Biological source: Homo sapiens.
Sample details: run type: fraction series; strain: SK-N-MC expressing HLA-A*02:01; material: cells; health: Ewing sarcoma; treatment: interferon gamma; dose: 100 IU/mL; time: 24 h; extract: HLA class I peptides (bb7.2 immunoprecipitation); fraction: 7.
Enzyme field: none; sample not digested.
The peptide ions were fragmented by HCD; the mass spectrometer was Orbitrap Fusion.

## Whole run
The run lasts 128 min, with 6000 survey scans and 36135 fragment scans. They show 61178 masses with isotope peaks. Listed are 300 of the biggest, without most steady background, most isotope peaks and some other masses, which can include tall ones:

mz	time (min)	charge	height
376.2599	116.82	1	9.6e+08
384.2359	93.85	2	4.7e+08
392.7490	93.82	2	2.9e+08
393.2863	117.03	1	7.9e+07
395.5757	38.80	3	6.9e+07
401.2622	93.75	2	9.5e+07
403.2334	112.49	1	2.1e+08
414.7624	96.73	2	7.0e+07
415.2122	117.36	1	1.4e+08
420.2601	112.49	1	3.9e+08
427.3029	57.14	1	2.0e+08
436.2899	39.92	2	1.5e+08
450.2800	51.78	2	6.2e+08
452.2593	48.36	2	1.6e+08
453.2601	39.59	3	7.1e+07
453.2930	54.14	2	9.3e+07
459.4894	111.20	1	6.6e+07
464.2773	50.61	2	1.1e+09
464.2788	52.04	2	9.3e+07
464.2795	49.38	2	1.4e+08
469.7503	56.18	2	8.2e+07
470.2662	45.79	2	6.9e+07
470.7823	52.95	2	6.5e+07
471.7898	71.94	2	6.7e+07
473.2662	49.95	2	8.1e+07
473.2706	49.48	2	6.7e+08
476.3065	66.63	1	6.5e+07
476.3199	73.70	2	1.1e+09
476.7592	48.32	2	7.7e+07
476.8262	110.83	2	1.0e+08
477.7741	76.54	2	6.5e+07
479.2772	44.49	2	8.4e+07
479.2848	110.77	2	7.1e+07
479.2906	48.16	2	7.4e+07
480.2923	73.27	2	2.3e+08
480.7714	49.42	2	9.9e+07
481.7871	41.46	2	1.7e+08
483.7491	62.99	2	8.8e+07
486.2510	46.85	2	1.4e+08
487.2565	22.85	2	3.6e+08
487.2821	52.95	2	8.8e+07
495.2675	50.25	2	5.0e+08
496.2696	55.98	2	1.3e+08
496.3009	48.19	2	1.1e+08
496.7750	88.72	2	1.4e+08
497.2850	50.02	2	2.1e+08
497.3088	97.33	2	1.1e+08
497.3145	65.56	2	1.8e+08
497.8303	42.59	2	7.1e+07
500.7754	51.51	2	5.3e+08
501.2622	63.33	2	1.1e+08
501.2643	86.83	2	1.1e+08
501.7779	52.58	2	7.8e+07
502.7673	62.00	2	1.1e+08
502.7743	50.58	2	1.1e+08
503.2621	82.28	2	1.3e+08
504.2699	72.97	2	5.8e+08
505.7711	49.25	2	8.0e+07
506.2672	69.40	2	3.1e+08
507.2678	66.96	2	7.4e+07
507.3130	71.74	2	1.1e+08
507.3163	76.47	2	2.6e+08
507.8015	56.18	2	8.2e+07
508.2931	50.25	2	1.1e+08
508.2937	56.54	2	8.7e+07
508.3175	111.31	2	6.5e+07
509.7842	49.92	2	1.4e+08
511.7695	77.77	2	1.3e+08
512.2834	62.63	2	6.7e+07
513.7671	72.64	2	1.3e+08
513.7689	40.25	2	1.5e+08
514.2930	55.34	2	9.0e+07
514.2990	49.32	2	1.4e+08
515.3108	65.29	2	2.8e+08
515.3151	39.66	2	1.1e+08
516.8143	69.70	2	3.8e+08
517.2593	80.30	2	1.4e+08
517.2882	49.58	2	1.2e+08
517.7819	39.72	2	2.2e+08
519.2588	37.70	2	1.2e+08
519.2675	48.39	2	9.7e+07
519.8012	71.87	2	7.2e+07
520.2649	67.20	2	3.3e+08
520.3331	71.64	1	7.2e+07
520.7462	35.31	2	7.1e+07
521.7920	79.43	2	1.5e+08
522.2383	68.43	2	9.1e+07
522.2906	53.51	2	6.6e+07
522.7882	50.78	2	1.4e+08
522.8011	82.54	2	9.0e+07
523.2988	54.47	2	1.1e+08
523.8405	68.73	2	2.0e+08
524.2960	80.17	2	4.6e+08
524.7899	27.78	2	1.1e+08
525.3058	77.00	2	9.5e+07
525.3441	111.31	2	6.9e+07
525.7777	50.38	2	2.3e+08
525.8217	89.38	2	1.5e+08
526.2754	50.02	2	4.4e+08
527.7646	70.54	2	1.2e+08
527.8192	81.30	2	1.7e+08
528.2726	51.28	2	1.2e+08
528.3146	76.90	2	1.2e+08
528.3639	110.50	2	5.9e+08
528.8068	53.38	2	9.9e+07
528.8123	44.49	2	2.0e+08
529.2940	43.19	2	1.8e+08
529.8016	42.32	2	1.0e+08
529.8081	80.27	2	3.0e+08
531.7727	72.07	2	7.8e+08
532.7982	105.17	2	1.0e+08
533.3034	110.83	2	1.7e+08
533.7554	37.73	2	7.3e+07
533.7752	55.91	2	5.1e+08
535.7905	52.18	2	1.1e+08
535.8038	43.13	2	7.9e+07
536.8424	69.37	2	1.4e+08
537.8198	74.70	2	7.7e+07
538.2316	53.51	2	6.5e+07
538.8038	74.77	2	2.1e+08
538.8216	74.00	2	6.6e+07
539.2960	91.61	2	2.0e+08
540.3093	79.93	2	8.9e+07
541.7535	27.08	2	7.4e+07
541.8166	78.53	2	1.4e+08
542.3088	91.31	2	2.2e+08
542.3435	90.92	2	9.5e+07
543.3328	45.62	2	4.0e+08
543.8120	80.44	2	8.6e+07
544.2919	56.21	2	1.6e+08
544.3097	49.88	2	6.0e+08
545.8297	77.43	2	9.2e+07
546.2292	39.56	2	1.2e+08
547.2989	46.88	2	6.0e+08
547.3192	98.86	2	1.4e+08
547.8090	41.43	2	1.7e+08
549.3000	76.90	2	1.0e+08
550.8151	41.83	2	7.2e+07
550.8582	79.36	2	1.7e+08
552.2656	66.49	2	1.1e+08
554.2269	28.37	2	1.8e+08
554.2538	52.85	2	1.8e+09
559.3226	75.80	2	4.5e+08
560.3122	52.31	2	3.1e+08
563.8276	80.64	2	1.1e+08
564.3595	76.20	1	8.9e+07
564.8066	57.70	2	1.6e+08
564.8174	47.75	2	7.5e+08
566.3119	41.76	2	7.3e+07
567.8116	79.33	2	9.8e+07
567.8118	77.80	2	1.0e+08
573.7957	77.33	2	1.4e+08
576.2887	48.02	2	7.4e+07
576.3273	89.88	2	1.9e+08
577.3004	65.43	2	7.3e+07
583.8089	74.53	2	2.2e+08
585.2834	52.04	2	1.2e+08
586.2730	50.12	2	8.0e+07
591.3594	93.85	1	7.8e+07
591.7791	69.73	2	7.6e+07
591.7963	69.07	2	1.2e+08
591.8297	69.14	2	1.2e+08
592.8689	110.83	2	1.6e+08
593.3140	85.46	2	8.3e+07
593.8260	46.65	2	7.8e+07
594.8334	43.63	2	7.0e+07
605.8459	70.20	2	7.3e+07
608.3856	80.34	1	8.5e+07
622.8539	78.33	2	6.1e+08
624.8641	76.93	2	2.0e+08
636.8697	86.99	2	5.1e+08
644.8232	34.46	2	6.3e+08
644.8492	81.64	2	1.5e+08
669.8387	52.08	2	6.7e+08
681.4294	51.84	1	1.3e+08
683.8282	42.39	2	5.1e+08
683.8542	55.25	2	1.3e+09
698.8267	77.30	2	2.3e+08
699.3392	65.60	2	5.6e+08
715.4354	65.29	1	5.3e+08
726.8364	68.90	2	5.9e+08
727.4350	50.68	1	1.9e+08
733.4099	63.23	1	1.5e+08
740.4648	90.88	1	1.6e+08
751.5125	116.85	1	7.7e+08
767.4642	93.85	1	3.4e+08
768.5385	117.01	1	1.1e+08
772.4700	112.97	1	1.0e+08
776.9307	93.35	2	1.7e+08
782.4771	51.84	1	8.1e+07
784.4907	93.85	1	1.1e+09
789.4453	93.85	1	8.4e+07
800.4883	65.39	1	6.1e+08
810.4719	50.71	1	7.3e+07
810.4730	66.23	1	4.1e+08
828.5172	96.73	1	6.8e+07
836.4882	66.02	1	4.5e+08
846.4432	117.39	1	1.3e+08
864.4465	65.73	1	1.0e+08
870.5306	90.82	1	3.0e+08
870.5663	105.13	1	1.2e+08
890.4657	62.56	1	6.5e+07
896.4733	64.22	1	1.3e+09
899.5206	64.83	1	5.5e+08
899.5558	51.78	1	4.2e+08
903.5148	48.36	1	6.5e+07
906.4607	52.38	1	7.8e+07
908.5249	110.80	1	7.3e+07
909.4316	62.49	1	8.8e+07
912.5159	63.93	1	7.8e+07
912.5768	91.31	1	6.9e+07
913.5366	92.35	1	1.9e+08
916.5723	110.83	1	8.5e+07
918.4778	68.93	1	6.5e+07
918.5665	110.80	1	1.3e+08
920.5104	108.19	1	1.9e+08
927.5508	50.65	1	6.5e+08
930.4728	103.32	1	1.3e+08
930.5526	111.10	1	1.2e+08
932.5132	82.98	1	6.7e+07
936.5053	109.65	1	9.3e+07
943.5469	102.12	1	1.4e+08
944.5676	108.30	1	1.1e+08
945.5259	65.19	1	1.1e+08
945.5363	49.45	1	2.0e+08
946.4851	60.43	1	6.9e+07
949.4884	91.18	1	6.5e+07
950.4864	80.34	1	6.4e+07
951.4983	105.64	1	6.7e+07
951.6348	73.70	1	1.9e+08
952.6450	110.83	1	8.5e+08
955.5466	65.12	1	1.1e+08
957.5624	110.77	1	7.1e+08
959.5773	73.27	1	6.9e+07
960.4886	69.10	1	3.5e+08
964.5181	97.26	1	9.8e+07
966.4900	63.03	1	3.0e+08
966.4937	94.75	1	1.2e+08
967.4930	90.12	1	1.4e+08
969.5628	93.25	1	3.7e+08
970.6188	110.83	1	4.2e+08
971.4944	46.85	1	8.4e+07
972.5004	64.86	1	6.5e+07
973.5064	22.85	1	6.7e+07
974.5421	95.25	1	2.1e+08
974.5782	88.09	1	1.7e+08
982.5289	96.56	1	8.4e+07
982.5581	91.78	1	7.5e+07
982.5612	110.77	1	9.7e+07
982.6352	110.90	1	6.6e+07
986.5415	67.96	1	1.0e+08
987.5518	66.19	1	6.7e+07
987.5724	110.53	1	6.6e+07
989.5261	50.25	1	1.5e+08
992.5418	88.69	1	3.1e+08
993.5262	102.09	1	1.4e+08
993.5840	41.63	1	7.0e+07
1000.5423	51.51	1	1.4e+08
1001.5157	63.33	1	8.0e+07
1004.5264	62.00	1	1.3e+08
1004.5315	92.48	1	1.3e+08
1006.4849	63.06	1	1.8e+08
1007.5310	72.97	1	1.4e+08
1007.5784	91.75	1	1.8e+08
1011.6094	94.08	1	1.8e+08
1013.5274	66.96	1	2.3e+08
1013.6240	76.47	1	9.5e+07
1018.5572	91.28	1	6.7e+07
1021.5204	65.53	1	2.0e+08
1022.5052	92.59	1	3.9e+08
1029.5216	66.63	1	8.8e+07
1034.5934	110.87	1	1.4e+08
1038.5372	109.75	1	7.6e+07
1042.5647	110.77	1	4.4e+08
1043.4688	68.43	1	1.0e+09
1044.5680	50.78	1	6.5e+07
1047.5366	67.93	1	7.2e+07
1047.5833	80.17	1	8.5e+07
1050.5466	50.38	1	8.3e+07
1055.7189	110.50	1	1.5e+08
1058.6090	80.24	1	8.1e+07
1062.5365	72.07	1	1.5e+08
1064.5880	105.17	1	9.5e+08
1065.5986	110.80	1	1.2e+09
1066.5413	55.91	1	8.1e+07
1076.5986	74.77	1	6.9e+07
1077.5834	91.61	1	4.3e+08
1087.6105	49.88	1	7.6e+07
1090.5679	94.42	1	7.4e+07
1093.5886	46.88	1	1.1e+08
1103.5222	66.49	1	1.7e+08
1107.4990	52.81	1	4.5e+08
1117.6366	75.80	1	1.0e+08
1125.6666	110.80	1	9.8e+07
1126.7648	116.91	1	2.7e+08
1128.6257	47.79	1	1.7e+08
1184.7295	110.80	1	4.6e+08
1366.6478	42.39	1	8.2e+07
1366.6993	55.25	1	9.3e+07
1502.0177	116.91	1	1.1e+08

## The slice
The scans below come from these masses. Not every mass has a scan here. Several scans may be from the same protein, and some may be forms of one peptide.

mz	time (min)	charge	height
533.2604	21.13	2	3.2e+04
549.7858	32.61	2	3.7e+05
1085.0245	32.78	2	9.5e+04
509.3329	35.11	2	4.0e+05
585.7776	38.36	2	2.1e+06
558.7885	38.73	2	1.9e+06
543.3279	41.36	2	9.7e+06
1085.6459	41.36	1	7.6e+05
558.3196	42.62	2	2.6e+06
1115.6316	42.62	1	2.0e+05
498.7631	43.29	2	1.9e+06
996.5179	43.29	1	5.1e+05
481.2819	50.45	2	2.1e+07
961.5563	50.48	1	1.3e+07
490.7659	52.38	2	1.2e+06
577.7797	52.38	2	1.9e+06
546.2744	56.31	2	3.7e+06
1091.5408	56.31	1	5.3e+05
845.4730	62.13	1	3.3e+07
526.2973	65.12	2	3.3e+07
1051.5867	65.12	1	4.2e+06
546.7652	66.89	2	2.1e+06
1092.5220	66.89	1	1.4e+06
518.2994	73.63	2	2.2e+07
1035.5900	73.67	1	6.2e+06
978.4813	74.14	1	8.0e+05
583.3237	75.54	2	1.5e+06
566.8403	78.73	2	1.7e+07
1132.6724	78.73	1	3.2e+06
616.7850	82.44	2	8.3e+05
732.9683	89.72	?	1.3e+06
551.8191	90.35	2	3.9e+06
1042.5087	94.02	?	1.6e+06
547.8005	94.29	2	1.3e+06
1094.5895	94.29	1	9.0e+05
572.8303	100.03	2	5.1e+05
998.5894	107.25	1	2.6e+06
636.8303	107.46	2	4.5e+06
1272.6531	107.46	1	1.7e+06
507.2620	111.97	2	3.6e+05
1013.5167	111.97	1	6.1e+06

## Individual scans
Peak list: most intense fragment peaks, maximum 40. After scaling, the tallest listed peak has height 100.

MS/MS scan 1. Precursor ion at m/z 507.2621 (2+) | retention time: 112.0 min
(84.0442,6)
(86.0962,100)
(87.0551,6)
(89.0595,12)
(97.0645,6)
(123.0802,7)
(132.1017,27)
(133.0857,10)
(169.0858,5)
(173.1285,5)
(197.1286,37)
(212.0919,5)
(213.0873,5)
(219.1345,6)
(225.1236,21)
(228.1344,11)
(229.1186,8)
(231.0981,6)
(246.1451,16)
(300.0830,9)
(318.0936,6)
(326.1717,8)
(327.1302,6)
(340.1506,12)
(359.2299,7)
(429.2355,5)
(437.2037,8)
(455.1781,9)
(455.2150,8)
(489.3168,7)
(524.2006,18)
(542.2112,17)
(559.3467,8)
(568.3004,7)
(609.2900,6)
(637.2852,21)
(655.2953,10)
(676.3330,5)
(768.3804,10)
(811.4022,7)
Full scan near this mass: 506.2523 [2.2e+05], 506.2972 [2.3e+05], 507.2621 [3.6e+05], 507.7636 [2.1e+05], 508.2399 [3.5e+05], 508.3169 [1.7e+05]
Candidate peptides:
1. [Gln->pyro-Glu]-QLDDSILNI, near certain, 99%
Peak identities: 84.04 a1, 86.10 imm L/I, 87.06 imm N, 132.10 y1, 197.13 a2, 225.12 b2, 228.13 y2-H2O, 229.12 y2-NH3, 246.15 y2, 300.08 internal DDS-H2O, 318.09 internal DDS, 340.15 b3, 359.23 y3, 429.24 internal DSIL, 455.18 b4, 524.20 b5-H2O, 542.21 b5, 559.35 y5, 637.29 b6-H2O, 655.30 b6, 768.38 b7

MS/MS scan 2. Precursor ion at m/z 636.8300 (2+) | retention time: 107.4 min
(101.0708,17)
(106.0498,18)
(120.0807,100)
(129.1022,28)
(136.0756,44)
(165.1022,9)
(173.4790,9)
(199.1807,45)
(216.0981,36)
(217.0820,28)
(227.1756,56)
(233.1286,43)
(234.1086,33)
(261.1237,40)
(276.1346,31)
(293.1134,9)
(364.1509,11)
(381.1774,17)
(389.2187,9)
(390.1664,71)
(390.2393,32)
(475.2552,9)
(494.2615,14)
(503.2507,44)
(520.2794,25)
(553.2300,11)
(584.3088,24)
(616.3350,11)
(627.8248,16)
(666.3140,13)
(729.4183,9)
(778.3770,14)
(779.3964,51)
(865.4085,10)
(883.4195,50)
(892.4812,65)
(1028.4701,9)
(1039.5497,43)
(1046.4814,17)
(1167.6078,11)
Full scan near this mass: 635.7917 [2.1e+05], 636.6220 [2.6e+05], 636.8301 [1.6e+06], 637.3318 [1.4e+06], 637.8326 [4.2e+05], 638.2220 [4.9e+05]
Candidate peptides:
1. ILYPYELFQS, near certain, 99%
Peak identities: 101.07 imm Q, 106.05 y1, 120.08 imm F, 136.08 imm Y, 199.18 a2, 216.10 y2-H2O, 217.08 y2-NH3, 227.18 b2, 233.13 internal YP-CO, 234.11 y2, 261.12 internal YP, 276.13 internal FQ, 293.11 internal YE, 364.15 y3-NH3, 381.18 y3, 389.22 internal LFQ, 390.17 internal PYE, 390.24 b3, 494.26 y4, 503.25 internal PYEL, 553.23 internal YPYE, 627.82 prec-H2O(2+), 778.38 internal PYELFQ, 779.40 b6, 865.41 y7-H2O, 883.42 y7, 892.48 b7, 1028.47 y8-H2O, 1039.55 b8, 1046.48 y8, 1167.61 b9

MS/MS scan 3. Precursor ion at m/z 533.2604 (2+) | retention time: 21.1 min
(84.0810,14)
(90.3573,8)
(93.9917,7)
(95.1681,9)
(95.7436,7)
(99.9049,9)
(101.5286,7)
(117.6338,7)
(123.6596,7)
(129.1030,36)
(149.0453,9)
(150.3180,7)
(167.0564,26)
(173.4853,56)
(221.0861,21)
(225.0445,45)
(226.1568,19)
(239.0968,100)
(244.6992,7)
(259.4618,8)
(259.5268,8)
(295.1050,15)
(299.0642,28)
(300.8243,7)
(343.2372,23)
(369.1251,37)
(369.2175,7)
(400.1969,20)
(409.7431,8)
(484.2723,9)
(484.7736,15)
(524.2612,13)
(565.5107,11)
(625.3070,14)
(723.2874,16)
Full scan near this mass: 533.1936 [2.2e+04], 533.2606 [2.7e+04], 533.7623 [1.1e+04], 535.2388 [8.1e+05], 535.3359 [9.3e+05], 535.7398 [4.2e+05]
Candidate peptides: no confident match

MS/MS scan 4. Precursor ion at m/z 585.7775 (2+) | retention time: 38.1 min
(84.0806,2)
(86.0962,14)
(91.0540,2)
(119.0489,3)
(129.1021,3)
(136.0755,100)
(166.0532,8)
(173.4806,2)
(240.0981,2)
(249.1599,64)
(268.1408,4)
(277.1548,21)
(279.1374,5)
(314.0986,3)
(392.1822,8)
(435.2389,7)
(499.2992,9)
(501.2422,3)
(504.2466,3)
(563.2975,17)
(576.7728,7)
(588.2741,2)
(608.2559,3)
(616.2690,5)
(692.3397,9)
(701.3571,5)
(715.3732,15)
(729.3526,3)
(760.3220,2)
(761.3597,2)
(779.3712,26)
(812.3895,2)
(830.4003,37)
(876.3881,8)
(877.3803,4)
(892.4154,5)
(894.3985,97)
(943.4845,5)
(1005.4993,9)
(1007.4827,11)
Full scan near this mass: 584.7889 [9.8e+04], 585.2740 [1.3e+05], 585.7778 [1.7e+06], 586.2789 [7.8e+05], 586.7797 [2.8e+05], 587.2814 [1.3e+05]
Candidate peptides:
1. YLDSEQRLM[Oxidation], near certain, 99%
Peak identities: 86.10 imm L/I, 136.08 imm Y, 166.05 y1, 249.16 a2, 277.15 b2, 279.14 y2, 392.18 b3, 435.24 y3, 499.30 y4-CH4SO, 501.24 internal SEQR, 504.25 y8(2+), 563.30 y4, 576.77 prec-H2O(2+), 608.26 b5, 692.34 y5, 715.37 y6-CH4SO, 761.36 y6-H2O, 779.37 y6, 830.40 y7-CH4SO, 876.39 y7-H2O, 877.38 y7-NH3, 892.42 b7, 894.40 y7, 943.48 y8-CH4SO, 1005.50 b8, 1007.48 y8

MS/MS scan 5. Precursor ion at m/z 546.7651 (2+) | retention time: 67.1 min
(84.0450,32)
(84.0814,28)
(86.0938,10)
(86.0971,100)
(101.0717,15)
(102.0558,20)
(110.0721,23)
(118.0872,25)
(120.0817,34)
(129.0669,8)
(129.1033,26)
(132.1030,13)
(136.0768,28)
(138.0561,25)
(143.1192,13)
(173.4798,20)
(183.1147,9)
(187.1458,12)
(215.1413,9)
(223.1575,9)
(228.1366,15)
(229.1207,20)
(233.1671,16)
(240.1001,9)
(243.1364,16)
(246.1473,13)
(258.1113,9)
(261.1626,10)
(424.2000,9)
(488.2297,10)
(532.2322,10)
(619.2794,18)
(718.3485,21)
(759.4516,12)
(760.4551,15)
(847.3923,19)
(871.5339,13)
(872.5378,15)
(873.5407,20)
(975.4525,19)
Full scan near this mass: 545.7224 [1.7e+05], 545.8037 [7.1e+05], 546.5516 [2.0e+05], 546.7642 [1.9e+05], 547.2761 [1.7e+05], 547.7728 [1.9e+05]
Candidate peptides:
1. FLENDVEQV, near certain, 99%
Peak identities: 84.05 imm E-H2O, 86.10 imm L/I, 101.07 imm Q, 102.06 imm E, 118.09 y1, 120.08 imm F, 228.14 y2-H2O, 229.12 y2-NH3, 233.17 a2, 246.15 y2, 261.16 b2, 619.28 b5, 718.35 b6, 847.39 b7, 975.45 b8

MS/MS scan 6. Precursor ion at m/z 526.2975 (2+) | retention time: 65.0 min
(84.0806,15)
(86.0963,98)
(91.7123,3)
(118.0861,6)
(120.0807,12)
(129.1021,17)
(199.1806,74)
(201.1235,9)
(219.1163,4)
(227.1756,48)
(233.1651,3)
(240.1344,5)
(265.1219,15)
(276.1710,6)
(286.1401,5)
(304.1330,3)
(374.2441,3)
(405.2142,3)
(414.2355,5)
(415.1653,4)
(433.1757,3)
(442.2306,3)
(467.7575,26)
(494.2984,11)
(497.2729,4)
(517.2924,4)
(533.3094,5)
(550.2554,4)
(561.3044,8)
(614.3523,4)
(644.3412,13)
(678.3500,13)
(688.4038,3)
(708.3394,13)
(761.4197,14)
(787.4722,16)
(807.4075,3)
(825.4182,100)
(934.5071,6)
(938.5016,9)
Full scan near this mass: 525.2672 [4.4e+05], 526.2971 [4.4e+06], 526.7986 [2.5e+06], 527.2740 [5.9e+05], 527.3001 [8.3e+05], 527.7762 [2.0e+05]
Candidate peptides:
1. LLFKEGVM[Oxidation]V, near certain, 99%
Peak identities: 84.08 imm K-NH3, 86.10 imm L/I, 118.09 y1, 120.08 imm F, 199.18 a2, 201.12 y2-CH4SO, 227.18 b2, 265.12 y2, 276.17 internal FK, 286.14 internal EGV, 304.13 internal GVM[Oxidation], 374.24 b3, 405.21 internal FKE, 414.24 internal KEGV, 433.18 internal EGVM[Oxidation], 467.76 b8(2+), 494.30 prec-CH4SO(2+), 517.29 prec-H2O(2+), 550.26 y5, 614.35 b5-NH3, 678.35 y6, 688.40 b6, 761.42 y7-CH4SO, 787.47 b7, 807.41 y7-H2O, 825.42 y7, 934.51 b8, 938.50 y8

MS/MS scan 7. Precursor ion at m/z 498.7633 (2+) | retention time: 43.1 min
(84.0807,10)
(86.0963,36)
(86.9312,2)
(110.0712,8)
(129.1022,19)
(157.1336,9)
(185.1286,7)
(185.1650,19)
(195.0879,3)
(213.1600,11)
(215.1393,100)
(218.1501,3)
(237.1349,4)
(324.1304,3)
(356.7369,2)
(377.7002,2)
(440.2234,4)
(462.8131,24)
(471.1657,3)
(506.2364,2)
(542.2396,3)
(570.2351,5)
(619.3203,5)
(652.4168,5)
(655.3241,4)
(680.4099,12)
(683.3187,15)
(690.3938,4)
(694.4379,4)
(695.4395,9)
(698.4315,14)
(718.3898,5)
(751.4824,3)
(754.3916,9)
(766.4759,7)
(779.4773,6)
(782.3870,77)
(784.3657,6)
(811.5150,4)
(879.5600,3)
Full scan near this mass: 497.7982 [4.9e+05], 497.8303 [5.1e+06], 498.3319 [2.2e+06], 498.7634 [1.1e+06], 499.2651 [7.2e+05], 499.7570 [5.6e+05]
Candidate peptides:
1. VLM[Oxidation]EHGVPV, near certain, 98%
Peak identities: 86.10 imm L/I, 110.07 imm H, 185.17 a2, 195.09 internal HG, 213.16 b2, 215.14 y2, 324.13 internal EHG, 440.22 b8(2+), 471.17 internal M[Oxidation]EHG, 619.32 y6-H2O, 655.32 a6, 683.32 b6, 718.39 b7-CH4SO, 754.39 a7, 782.39 b7, 784.37 y7

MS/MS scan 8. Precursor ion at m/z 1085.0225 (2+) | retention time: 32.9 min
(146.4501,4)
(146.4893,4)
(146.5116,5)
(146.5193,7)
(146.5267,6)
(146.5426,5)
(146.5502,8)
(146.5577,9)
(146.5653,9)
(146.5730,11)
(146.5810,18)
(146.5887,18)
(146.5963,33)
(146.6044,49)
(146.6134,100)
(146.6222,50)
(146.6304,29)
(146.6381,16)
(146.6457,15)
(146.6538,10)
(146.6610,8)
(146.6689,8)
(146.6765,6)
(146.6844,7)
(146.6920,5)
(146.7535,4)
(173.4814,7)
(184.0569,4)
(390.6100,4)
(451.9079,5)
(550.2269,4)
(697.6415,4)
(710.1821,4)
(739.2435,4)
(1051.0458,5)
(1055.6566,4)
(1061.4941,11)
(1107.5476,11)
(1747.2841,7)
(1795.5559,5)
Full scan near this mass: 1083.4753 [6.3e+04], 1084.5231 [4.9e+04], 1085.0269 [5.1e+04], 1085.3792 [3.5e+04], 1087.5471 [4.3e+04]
Candidate peptides: no peptide assigned

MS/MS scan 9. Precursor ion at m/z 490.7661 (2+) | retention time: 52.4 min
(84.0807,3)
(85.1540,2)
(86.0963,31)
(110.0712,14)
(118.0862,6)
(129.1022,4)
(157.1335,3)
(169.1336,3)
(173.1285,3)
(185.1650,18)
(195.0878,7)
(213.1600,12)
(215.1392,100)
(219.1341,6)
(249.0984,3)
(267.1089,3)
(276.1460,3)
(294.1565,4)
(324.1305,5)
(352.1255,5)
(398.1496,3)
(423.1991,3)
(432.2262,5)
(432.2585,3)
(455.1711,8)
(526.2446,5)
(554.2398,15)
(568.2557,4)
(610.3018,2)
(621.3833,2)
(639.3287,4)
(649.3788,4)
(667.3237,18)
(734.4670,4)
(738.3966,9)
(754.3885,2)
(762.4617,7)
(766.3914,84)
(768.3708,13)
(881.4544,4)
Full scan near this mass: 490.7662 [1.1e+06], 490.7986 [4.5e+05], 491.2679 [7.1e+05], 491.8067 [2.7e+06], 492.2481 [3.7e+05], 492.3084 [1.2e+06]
Relative to scan 7, this peptide measures about 15.99 Da lighter. Shared peaks include scan 7's b2 and y2. Moved by the same mass, divided by the ion's charge: that scan's b6 to 667.32, b7 to 766.39, b8(2+) to 432.23, y7 to 768.37.
Candidate peptides:
1. VLMEHGVPV, near certain, 99%
Peak identities: 86.10 imm L/I, 110.07 imm H, 118.09 y1, 185.17 a2, 195.09 internal HG, 213.16 b2, 215.14 y2, 249.10 internal EH-H2O, 267.11 internal EH, 294.16 internal HGV, 324.13 internal EHG, 398.15 internal MEH, 423.20 internal EHGV, 432.23 b8(2+), 455.17 internal MEHG, 610.30 b5, 639.33 a6, 667.32 b6, 738.40 a7, 766.39 b7, 768.37 y7, 881.45 y8

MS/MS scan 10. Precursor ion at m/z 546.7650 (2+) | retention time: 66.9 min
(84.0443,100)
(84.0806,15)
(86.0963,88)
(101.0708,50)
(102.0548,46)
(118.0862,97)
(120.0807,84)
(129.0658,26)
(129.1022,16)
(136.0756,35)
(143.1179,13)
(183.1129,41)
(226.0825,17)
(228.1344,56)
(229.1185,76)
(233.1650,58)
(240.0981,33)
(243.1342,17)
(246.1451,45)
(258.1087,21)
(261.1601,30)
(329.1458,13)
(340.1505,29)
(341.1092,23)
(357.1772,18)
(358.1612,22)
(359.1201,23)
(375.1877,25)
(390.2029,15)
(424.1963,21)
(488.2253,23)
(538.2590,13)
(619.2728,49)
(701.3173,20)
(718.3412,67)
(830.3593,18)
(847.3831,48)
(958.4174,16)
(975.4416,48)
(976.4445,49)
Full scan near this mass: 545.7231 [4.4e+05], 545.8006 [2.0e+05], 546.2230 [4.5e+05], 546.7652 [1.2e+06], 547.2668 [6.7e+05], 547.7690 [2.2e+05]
Same precursor as scan 5 and at about the same time. Recurring here: scan 5's b2, b5, b6, b7, b8, y1 and y2.
Candidate peptides:
1. FLENDVEQV, near certain, 99%
Peak identities: 84.04 imm E-H2O, 86.10 imm L/I, 101.07 imm Q, 102.05 imm E, 118.09 y1, 120.08 imm F, 228.13 y2-H2O, 229.12 y2-NH3, 233.17 a2, 240.10 internal EQ-H2O, 243.13 internal LE, 246.15 y2, 258.11 internal EQ, 261.16 b2, 329.15 internal NDV, 341.11 internal END-H2O, 357.18 y3-H2O, 358.16 y3-NH3, 359.12 internal END, 375.19 y3, 390.20 b3, 619.27 b5, 701.32 b6-NH3, 718.34 b6, 830.36 b7-NH3, 847.38 b7, 958.42 b8-NH3, 975.44 b8, 976.44 b8 13C

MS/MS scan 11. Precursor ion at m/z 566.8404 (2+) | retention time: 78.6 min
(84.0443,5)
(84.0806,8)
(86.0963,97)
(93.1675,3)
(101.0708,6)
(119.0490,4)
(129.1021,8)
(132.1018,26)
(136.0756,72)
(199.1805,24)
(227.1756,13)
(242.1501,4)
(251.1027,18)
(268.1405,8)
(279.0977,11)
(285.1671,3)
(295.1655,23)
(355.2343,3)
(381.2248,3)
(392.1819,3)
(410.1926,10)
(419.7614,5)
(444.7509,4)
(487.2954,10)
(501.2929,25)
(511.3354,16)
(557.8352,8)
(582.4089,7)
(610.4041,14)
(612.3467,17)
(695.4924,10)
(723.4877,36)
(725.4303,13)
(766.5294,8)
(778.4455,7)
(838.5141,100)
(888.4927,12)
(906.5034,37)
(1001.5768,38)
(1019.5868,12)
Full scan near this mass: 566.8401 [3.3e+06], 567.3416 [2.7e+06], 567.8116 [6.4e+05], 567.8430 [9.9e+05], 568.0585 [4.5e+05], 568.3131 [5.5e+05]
Candidate peptides:
1. ILQRVIDYI, near certain, 99%
Peak identities: 84.04 imm Q-NH3, 86.10 imm L/I, 101.07 imm Q, 132.10 y1, 136.08 imm Y, 199.18 a2, 227.18 b2, 242.15 internal LQ, 251.10 internal DY-CO, 279.10 internal DY, 285.17 internal QR, 295.17 y2, 355.23 b3, 392.18 y3-H2O, 410.19 y3, 419.76 b7(2+), 444.75 y7-H2O(2+), 501.29 b8(2+), 511.34 b4, 557.84 prec-H2O(2+), 582.41 a5, 610.40 b5, 695.49 a6, 723.49 b6, 778.45 y6, 838.51 b7, 888.49 y7-H2O, 906.50 y7, 1001.58 b8, 1019.59 y8

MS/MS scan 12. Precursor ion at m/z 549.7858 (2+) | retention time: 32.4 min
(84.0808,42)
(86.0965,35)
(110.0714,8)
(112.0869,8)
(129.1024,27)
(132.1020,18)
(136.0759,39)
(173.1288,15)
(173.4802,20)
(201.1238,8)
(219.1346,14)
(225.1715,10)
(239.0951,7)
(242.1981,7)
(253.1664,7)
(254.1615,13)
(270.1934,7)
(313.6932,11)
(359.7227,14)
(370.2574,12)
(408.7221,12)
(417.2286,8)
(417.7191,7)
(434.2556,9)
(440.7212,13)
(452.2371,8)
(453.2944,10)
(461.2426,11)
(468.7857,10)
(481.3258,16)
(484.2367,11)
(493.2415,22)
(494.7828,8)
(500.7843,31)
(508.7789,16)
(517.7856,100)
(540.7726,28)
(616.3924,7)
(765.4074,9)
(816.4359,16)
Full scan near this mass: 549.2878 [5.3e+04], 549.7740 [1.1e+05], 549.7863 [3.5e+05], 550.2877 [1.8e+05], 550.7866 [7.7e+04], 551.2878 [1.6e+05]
Candidate peptides:
1. RLM[Oxidation]KYGDSL, very likely, 85%
2. anything else, long shot, 15%
Peak identities: 84.08 imm K-NH3, 86.10 imm L/I, 112.09 imm R-NH3, 132.10 y1, 136.08 imm Y, 201.12 y2-H2O, 219.13 y2, 242.20 a2, 253.17 b2-NH3, 270.19 b2, 417.23 b3, 440.72 b7(2+), 481.33 b4-CH4SO, 484.24 b8(2+), 517.79 prec-CH4SO(2+), 765.41 b6, 816.44 b7-CH4SO

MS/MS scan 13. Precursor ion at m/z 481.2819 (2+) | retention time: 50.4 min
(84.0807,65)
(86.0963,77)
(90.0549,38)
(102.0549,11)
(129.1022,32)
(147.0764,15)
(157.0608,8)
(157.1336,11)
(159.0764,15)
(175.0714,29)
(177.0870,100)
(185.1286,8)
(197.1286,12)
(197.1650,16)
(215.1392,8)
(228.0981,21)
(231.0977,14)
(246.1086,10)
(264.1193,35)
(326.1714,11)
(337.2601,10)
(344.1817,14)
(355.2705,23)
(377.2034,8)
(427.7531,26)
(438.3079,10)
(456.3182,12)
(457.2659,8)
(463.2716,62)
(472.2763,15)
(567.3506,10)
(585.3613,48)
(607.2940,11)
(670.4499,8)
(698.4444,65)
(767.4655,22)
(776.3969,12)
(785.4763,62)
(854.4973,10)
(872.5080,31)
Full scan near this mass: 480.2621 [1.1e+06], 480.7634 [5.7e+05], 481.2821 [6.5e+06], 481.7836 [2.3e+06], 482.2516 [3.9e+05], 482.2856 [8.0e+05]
Candidate peptides:
1. KLLTEISSA, near certain, 99%
Peak identities: 84.08 imm K-NH3, 86.10 imm L/I, 90.05 y1, 102.05 imm E, 147.08 internal SS-CO, 157.06 internal SS-H2O, 159.08 y2-H2O, 175.07 internal SS, 177.09 y2, 197.13 internal LT-H2O, 215.14 internal LT, 231.10 internal TE, 246.11 y3-H2O, 264.12 y3, 326.17 internal LTE-H2O, 337.26 b3-H2O, 344.18 internal LTE, 355.27 b3, 377.20 y4, 427.75 b8-H2O(2+), 438.31 b4-H2O, 456.32 b4, 457.27 internal LLTE, 472.28 prec-H2O(2+), 567.35 b5-H2O, 585.36 b5, 607.29 y6, 670.45 a6, 698.44 b6, 767.47 b7-H2O, 785.48 b7, 854.50 b8-H2O, 872.51 b8

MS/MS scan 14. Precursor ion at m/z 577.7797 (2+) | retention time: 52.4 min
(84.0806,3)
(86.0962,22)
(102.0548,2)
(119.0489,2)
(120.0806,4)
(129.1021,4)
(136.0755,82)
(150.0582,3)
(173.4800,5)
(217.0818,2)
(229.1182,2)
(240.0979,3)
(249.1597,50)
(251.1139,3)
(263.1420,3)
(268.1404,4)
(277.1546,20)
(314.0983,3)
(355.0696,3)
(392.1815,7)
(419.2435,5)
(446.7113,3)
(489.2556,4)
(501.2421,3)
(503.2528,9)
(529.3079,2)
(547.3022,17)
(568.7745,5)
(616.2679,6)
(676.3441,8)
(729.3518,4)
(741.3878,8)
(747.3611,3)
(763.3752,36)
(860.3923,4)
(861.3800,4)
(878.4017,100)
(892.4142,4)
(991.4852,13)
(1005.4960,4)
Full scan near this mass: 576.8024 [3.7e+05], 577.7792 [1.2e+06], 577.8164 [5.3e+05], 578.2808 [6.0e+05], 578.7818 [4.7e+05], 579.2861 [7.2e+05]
Relative to scan 4, this peptide measures about 16.00 Da lighter. Recurring here: that scan's b2, b3, b7 and b8. Moved by the same mass: that scan's y1 to 150.06, y2 to 263.14, y3 to 419.24, y4 to 547.30, y5 to 676.34.
Candidate peptides:
1. YLDSEQRLM, near certain, 99%
Peak identities: 86.10 imm L/I, 102.05 imm E, 136.08 imm Y, 150.06 y1, 217.08 internal SE, 229.12 internal LD, 249.16 a2, 263.14 y2, 277.15 b2, 392.18 b3, 419.24 y3, 446.71 b7(2+), 501.24 internal SEQR, 503.25 b8(2+), 547.30 y4, 568.77 prec-H2O(2+), 676.34 y5, 763.38 y6, 860.39 y7-H2O, 861.38 y7-NH3, 878.40 y7, 892.41 b7, 991.49 y8, 1005.50 b8

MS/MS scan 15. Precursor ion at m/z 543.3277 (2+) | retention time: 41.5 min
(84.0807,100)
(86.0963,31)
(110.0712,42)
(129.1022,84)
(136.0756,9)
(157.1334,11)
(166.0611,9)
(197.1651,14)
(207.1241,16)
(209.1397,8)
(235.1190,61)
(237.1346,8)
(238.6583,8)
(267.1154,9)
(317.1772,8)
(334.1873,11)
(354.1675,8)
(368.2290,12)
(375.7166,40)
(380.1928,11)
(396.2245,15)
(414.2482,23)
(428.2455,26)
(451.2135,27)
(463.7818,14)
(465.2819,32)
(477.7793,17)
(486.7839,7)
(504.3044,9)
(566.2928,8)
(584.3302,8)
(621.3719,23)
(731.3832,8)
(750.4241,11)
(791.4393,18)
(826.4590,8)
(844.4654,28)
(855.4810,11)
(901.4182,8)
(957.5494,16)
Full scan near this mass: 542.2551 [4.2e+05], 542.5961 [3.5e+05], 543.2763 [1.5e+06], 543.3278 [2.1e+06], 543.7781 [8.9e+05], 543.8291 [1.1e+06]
Candidate peptides:
1. KLIEHPHVL, near certain, 99%
Peak identities: 84.08 imm K-NH3, 86.10 imm L/I, 110.07 imm H, 334.19 internal PHV, 368.23 y3, 380.19 internal IEH, 428.25 b7(2+), 465.28 y4, 477.78 b8(2+), 621.37 b5, 731.38 y6, 826.46 y7-H2O, 844.47 y7, 855.48 b7, 957.55 y8

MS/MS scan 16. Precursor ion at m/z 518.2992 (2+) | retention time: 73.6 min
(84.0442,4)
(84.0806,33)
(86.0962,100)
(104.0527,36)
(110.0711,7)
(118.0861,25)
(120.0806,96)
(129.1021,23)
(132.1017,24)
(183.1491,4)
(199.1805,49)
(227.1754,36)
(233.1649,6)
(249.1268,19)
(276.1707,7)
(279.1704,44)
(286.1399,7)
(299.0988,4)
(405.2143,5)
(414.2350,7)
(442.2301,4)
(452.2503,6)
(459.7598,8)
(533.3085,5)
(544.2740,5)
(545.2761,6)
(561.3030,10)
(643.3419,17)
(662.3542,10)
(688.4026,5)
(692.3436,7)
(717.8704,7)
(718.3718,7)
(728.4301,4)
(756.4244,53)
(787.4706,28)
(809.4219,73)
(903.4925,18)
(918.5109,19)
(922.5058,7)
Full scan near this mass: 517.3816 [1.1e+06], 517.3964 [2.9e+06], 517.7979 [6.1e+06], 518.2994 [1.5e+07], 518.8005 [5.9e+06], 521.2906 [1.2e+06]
Compared with scan 6, the neutral mass is about 16.00 Da lighter. Shared peaks include scan 6's b2, b6, b7 and y1. Moved by the same mass, divided by the ion's charge: scan 6's b8 to 918.51, b8(2+) to 459.76, y2 to 249.13, y6 to 662.35, y7 to 809.42.
Candidate peptides:
1. LLFKEGVMV, near certain, 99%
Peak identities: 84.04 imm E-H2O, 84.08 imm K-NH3, 86.10 imm L/I, 104.05 imm M, 118.09 y1, 120.08 imm F, 199.18 a2, 227.18 b2, 249.13 y2, 276.17 internal FK, 286.14 internal EGV, 405.21 y4, 414.24 internal KEGV, 459.76 b8(2+), 662.35 y6, 688.40 b6, 787.47 b7, 809.42 y7, 918.51 b8, 922.51 y8

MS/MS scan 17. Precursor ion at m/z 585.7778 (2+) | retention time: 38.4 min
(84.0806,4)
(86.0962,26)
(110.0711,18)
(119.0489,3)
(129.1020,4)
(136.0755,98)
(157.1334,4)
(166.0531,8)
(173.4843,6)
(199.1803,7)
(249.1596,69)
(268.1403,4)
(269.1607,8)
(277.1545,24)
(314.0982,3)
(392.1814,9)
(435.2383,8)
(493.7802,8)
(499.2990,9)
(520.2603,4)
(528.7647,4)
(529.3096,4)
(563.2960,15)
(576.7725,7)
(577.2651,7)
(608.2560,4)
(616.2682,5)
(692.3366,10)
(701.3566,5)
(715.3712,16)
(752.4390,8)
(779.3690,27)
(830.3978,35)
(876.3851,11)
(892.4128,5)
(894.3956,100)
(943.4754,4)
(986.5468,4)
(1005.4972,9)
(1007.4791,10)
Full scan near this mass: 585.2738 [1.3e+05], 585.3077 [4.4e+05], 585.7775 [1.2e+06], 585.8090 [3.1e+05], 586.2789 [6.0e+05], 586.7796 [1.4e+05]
The same precursor as scan 4 and at about the same time. The peaks in common include that scan's b8, y1, y3, y4, y5, y6, y7 and y8.
Candidate peptides:
1. YLDSEQRLM[Oxidation], near certain, 99%
Peak identities: 86.10 imm L/I, 136.08 imm Y, 166.05 y1, 249.16 a2, 277.15 b2, 392.18 b3, 435.24 y3, 499.30 y4-CH4SO, 563.30 y4, 576.77 prec-H2O(2+), 577.27 prec-NH3(2+), 608.26 b5, 692.34 y5, 715.37 y6-CH4SO, 779.37 y6, 830.40 y7-CH4SO, 876.39 y7-H2O, 892.41 b7, 894.40 y7, 1005.50 b8, 1007.48 y8

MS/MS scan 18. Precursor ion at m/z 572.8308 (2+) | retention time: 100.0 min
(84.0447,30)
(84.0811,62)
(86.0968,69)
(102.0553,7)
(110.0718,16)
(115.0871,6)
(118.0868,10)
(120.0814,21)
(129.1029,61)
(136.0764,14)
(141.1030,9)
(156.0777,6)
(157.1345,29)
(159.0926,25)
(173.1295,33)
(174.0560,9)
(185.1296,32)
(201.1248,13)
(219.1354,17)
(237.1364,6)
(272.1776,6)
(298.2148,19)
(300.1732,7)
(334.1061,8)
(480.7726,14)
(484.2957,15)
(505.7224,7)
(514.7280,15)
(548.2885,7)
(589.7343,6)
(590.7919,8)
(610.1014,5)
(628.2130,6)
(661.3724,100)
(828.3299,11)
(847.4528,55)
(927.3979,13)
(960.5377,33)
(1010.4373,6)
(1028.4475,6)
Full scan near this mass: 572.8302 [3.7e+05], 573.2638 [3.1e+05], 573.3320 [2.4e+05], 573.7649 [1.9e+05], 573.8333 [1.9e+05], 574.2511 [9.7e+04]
Candidate peptides:
1. ALLWPRFEL, very likely, 90%
Peak identities: 84.04 imm E-H2O, 86.10 imm L/I, 102.06 imm E, 120.08 imm F, 157.13 a2, 159.09 imm W, 185.13 b2, 272.18 internal LW-CO, 298.21 b3, 300.17 internal LW, 480.77 y7(2+), 484.30 b4, 661.37 y5, 847.45 y6, 960.54 y7

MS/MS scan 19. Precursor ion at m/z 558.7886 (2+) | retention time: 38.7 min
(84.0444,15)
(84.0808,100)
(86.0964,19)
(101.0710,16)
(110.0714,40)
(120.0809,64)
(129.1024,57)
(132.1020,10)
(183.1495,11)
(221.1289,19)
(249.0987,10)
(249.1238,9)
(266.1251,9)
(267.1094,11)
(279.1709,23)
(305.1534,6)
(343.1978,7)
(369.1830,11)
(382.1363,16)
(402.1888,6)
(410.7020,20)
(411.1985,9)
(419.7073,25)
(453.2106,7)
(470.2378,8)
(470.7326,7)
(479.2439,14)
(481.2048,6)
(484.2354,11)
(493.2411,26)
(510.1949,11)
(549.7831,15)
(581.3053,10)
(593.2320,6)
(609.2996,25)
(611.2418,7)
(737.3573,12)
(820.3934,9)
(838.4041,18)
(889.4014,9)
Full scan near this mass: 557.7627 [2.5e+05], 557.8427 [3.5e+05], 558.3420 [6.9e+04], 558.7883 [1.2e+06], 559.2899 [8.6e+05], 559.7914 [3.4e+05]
Candidate peptides:
1. KVDEHQTFL, near certain, 99%
Peak identities: 84.04 imm E-H2O, 84.08 imm K-NH3, 86.10 imm L/I, 101.07 imm Q, 110.07 imm H, 120.08 imm F, 132.10 y1, 221.13 internal TF-CO, 249.10 internal EH-H2O, 249.12 internal TF, 266.13 internal HQ, 267.11 internal EH, 279.17 y2, 305.15 b5(2+), 343.20 b3, 369.18 b6(2+), 382.14 internal DEH, 410.70 b7-H2O(2+), 419.71 b7(2+), 481.20 internal VDEH, 484.24 b8-H2O(2+), 493.24 b8(2+), 510.19 internal DEHQ, 549.78 prec-H2O(2+), 581.31 a5, 609.30 b5, 737.36 b6, 820.39 b7-H2O, 838.40 b7, 889.40 y7

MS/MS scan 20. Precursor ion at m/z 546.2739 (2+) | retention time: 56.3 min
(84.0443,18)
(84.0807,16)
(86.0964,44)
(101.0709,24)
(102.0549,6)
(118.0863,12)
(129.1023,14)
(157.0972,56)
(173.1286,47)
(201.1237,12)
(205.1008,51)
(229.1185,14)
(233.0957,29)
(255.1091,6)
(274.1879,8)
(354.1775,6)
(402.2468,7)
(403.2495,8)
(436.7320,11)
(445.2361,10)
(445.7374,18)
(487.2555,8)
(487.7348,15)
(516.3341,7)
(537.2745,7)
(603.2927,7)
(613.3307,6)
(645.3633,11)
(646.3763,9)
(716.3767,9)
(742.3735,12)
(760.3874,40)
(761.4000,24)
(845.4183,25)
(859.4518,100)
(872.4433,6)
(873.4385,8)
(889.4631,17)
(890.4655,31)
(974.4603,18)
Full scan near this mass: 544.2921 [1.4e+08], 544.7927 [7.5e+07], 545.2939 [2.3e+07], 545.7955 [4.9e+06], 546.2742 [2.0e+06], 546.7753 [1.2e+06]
Candidate peptides:
1. TMVDRIEEV, near certain, 99%
Peak identities: 84.04 imm E-H2O, 86.10 imm L/I, 102.05 imm E, 118.09 y1, 205.10 a2, 229.12 y2-H2O, 233.10 b2, 487.73 b8(2+), 537.27 prec-H2O(2+), 603.29 b5, 645.36 y5, 716.38 b6, 742.37 y6-H2O, 760.39 y6, 845.42 b7, 859.45 y7, 974.46 b8

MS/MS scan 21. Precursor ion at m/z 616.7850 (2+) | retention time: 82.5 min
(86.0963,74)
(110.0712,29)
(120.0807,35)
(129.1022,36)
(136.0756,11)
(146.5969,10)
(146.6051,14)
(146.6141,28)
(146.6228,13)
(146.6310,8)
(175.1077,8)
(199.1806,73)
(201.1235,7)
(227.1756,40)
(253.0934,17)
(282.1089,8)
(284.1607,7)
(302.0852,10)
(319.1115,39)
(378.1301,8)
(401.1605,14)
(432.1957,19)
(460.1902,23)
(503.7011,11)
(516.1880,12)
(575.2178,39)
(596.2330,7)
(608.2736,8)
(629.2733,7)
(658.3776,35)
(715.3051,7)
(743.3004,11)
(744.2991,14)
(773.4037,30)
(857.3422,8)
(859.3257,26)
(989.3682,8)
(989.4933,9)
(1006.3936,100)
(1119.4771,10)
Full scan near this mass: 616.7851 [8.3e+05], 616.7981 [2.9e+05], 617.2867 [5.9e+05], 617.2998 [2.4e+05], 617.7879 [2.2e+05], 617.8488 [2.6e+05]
Candidate peptides:
1. LLFDDIDHNM, near certain, 99%
Peak identities: 86.10 imm L/I, 110.07 imm H, 120.08 imm F, 199.18 a2, 227.18 b2, 253.09 internal DH, 378.13 internal FDD, 401.16 y3, 503.70 y8(2+), 516.19 y4, 608.27 prec-NH3(2+), 629.27 y5, 744.30 y6, 859.33 y7, 989.37 y8-NH3, 1006.39 y8, 1119.48 y9

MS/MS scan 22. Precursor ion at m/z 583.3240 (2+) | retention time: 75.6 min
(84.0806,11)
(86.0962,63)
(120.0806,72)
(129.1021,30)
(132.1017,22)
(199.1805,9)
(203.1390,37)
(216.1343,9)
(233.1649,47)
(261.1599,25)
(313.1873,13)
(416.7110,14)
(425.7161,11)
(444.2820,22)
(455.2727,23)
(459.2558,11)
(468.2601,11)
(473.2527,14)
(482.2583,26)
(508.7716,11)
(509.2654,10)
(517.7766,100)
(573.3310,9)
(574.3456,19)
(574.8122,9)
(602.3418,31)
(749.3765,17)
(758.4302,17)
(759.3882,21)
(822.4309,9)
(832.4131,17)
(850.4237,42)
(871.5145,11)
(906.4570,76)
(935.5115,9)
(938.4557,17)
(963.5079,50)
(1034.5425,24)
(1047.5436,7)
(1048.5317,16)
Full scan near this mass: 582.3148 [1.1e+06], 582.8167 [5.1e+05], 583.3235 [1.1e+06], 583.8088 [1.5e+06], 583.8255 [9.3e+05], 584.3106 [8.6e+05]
Candidate peptides:
1. RLGQFM[Oxidation]TLAL, near certain, 99%
Peak identities: 86.10 imm L/I, 120.08 imm F, 132.10 y1, 203.14 y2, 416.71 b7-H2O(2+), 425.72 b7(2+), 455.27 b4, 473.25 b8-H2O(2+), 482.26 b8(2+), 508.77 b9-H2O(2+), 509.27 b9-NH3(2+), 517.78 b9(2+), 574.35 a5, 574.81 prec-NH3(2+), 602.34 b5, 749.38 b6, 822.43 a7, 832.41 b7-H2O, 850.42 b7, 935.51 a8, 963.51 b8, 1034.54 b9

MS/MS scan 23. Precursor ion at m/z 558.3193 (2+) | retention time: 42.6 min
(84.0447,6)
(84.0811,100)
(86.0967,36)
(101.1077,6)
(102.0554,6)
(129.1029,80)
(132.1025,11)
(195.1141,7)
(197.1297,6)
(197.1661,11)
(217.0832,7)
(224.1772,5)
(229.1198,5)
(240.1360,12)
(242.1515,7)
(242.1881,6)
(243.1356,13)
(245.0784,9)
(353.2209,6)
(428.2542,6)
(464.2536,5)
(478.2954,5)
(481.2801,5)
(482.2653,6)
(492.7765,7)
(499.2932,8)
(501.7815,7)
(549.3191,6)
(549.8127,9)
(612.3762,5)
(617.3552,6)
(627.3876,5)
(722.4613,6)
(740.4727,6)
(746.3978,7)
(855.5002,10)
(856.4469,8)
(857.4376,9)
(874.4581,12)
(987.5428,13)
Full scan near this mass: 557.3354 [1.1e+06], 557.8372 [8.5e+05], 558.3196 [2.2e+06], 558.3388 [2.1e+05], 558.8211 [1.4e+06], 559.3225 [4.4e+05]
Candidate peptides:
1. KLQEKLDEL, near certain, 99%
Peak identities: 84.04 imm E-H2O, 84.08 imm K-NH3, 86.10 imm L/I, 101.11 a1, 102.06 imm E, 132.10 y1, 217.08 internal DE-CO, 224.18 b2-H2O, 229.12 internal LD, 242.15 internal LQ, 242.19 b2, 243.14 y2-H2O, 245.08 internal DE, 353.22 b3-NH3, 428.25 b7(2+), 481.28 b4-H2O, 482.27 b4-NH3, 492.78 b8(2+), 499.29 b4, 549.32 prec-H2O(2+), 549.81 prec-NH3(2+), 617.36 y5, 627.39 b5, 722.46 b6-H2O, 740.47 b6, 746.40 y6, 855.50 b7, 856.45 y7-H2O, 857.44 y7-NH3, 874.46 y7, 987.54 y8

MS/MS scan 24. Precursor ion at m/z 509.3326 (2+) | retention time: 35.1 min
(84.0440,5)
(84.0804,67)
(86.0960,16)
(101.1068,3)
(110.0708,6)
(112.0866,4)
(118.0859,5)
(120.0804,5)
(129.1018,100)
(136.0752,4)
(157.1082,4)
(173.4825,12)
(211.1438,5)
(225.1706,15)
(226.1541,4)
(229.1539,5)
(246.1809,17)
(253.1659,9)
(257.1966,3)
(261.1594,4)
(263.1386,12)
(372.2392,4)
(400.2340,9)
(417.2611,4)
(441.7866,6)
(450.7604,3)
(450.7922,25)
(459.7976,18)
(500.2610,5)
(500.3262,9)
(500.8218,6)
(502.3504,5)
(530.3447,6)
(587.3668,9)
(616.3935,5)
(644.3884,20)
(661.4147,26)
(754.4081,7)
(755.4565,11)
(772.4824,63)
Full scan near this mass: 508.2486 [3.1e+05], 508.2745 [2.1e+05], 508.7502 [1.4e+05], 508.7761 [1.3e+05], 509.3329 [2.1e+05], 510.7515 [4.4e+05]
Candidate peptides:
1. RLFIGGKKV, near certain, 99%
Peak identities: 84.08 imm K-NH3, 86.10 imm L/I, 101.11 imm K, 112.09 imm R-NH3, 118.09 y1, 120.08 imm F, 229.15 y2-NH3, 246.18 y2, 253.17 b2-NH3, 257.20 internal KK, 261.16 internal LF, 400.23 b3-NH3, 417.26 b3, 441.79 b8-H2O(2+), 450.79 b8(2+), 500.33 prec-H2O(2+), 500.82 prec-NH3(2+), 502.35 a4, 530.34 b4, 587.37 b5, 616.39 a6, 644.39 b6, 755.46 b7-NH3, 772.48 b7

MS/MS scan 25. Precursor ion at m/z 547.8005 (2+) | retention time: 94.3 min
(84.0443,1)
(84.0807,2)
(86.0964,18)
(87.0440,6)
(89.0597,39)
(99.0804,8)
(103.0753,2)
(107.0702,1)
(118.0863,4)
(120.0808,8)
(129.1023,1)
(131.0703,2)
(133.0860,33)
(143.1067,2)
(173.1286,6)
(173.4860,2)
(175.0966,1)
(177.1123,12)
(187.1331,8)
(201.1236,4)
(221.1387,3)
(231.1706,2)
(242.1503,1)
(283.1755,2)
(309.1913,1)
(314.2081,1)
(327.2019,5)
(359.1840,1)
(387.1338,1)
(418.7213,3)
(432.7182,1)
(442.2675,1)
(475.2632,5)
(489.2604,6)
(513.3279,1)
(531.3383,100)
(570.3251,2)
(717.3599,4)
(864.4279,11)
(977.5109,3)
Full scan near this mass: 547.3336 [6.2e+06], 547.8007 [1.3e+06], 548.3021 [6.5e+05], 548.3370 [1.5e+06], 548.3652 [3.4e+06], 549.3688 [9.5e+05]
Candidate peptides:
1. SLLQQM[Oxidation]FIV, near certain, 99%
Peak identities: 84.04 imm Q-NH3, 86.10 imm L/I, 118.09 y1, 120.08 imm F, 173.13 a2, 201.12 b2, 231.17 y2, 314.21 b3, 442.27 b4, 570.33 b5, 717.36 b6, 864.43 b7, 977.51 b8

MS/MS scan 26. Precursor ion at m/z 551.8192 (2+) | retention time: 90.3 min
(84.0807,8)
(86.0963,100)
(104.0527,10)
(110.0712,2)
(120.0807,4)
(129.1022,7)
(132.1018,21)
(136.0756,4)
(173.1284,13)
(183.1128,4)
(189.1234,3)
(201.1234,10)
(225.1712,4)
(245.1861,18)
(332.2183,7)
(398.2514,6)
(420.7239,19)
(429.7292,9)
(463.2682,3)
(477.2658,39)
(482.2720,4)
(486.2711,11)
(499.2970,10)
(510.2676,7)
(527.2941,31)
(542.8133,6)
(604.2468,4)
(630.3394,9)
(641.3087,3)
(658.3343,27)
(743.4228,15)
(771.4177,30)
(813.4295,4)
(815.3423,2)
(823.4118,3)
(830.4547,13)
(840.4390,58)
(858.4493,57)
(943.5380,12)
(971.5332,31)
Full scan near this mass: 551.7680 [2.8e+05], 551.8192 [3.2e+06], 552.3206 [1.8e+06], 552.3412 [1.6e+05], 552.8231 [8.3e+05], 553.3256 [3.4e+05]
Candidate peptides:
1. RLQEMLSLL, near certain, 99%
Peak identities: 86.10 imm L/I, 104.05 imm M, 132.10 y1, 173.13 internal LS-CO, 183.11 internal LS-H2O, 201.12 internal LS, 245.19 y2, 332.22 y3, 398.25 b3, 420.72 b7-H2O(2+), 429.73 b7(2+), 477.27 b8-H2O(2+), 486.27 b8(2+), 499.30 a4, 510.27 b4-NH3, 527.29 b4, 542.81 prec-H2O(2+), 630.34 a5, 641.31 b5-NH3, 658.33 b5, 743.42 a6, 771.42 b6, 830.45 a7, 840.44 b7-H2O, 858.45 b7, 943.54 a8, 971.53 b8

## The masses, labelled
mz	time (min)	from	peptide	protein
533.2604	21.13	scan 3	no label	-
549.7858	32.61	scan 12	RLM[Oxidation]KYGDSL	GTPBP4
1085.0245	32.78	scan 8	no label	-
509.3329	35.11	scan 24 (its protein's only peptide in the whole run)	RLFIGGKKV	UGCG (rests on one peptide)
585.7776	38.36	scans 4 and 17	YLDSEQRLM[Oxidation]	ABCE1
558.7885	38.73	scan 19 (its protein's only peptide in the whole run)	KVDEHQTFL	FASTKD3 (rests on one peptide)
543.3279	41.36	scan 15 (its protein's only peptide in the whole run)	KLIEHPHVL	BRSK1 (or a close relative) (rests on one peptide)
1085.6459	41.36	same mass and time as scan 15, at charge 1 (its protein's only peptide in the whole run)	KLIEHPHVL	BRSK1 (or a close relative) (rests on one peptide)
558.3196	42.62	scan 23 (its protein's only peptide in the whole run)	KLQEKLDEL	THAP4 (rests on one peptide)
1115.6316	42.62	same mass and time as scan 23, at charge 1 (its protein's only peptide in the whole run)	KLQEKLDEL	THAP4 (rests on one peptide)
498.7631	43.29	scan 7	VLM[Oxidation]EHGVPV	KDM5A
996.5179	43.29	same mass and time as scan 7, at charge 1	VLM[Oxidation]EHGVPV	KDM5A
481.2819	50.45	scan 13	KLLTEISSA	URGCP
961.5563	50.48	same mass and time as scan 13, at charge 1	KLLTEISSA	URGCP
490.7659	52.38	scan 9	VLMEHGVPV	KDM5A
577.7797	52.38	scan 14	YLDSEQRLM	ABCE1
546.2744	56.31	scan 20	TMVDRIEEV	KDM5A
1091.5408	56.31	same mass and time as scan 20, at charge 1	TMVDRIEEV	KDM5A
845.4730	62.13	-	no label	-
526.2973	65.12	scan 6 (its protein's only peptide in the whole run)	LLFKEGVM[Oxidation]V	RPS10P5 (or a close relative) (rests on one peptide)
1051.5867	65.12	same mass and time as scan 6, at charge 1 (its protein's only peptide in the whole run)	LLFKEGVM[Oxidation]V	RPS10P5 (or a close relative) (rests on one peptide)
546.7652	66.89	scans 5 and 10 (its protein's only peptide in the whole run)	FLENDVEQV	SH3GL3 (rests on one peptide)
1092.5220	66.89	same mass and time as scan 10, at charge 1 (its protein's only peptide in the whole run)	FLENDVEQV	SH3GL3 (rests on one peptide)
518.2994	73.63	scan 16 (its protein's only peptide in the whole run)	LLFKEGVMV	RPS10P5 (or a close relative) (rests on one peptide)
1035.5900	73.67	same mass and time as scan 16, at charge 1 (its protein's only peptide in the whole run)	LLFKEGVMV	RPS10P5 (or a close relative) (rests on one peptide)
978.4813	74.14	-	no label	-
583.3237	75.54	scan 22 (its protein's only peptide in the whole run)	RLGQFM[Oxidation]TLAL	STC2 (rests on one peptide)
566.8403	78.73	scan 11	ILQRVIDYI	ID3
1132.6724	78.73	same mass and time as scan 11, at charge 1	ILQRVIDYI	ID3
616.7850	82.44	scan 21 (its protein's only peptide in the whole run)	LLFDDIDHNM	OGA (rests on one peptide)
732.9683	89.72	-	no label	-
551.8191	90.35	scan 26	RLQEMLSLL	URGCP
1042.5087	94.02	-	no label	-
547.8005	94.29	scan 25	SLLQQM[Oxidation]FIV	APPL2
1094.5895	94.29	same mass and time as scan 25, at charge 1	SLLQQM[Oxidation]FIV	APPL2
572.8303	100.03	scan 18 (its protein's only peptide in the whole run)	ALLWPRFEL	VPS52 (rests on one peptide)
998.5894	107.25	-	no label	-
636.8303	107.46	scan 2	ILYPYELFQS	KDM5A
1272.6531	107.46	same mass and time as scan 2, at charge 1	ILYPYELFQS	KDM5A
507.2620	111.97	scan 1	[Gln->pyro-Glu]-QLDDSILNI	CRLF3
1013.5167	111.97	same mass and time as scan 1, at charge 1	[Gln->pyro-Glu]-QLDDSILNI	CRLF3

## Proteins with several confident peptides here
- Scans 2, 7, 9 and 20: 3 peptides of Lysine-specific demethylase 5A (KDM5A, P29375). These scans cover residues 165-174, 544-552 and 1153-1161 of its 1690 residues.
- Scans 13 and 26: 2 peptides of Up-regulator of cell proliferation (URGCP, Q8TCY9). These scans cover residues 72-80 and 349-357 of its 931 residues.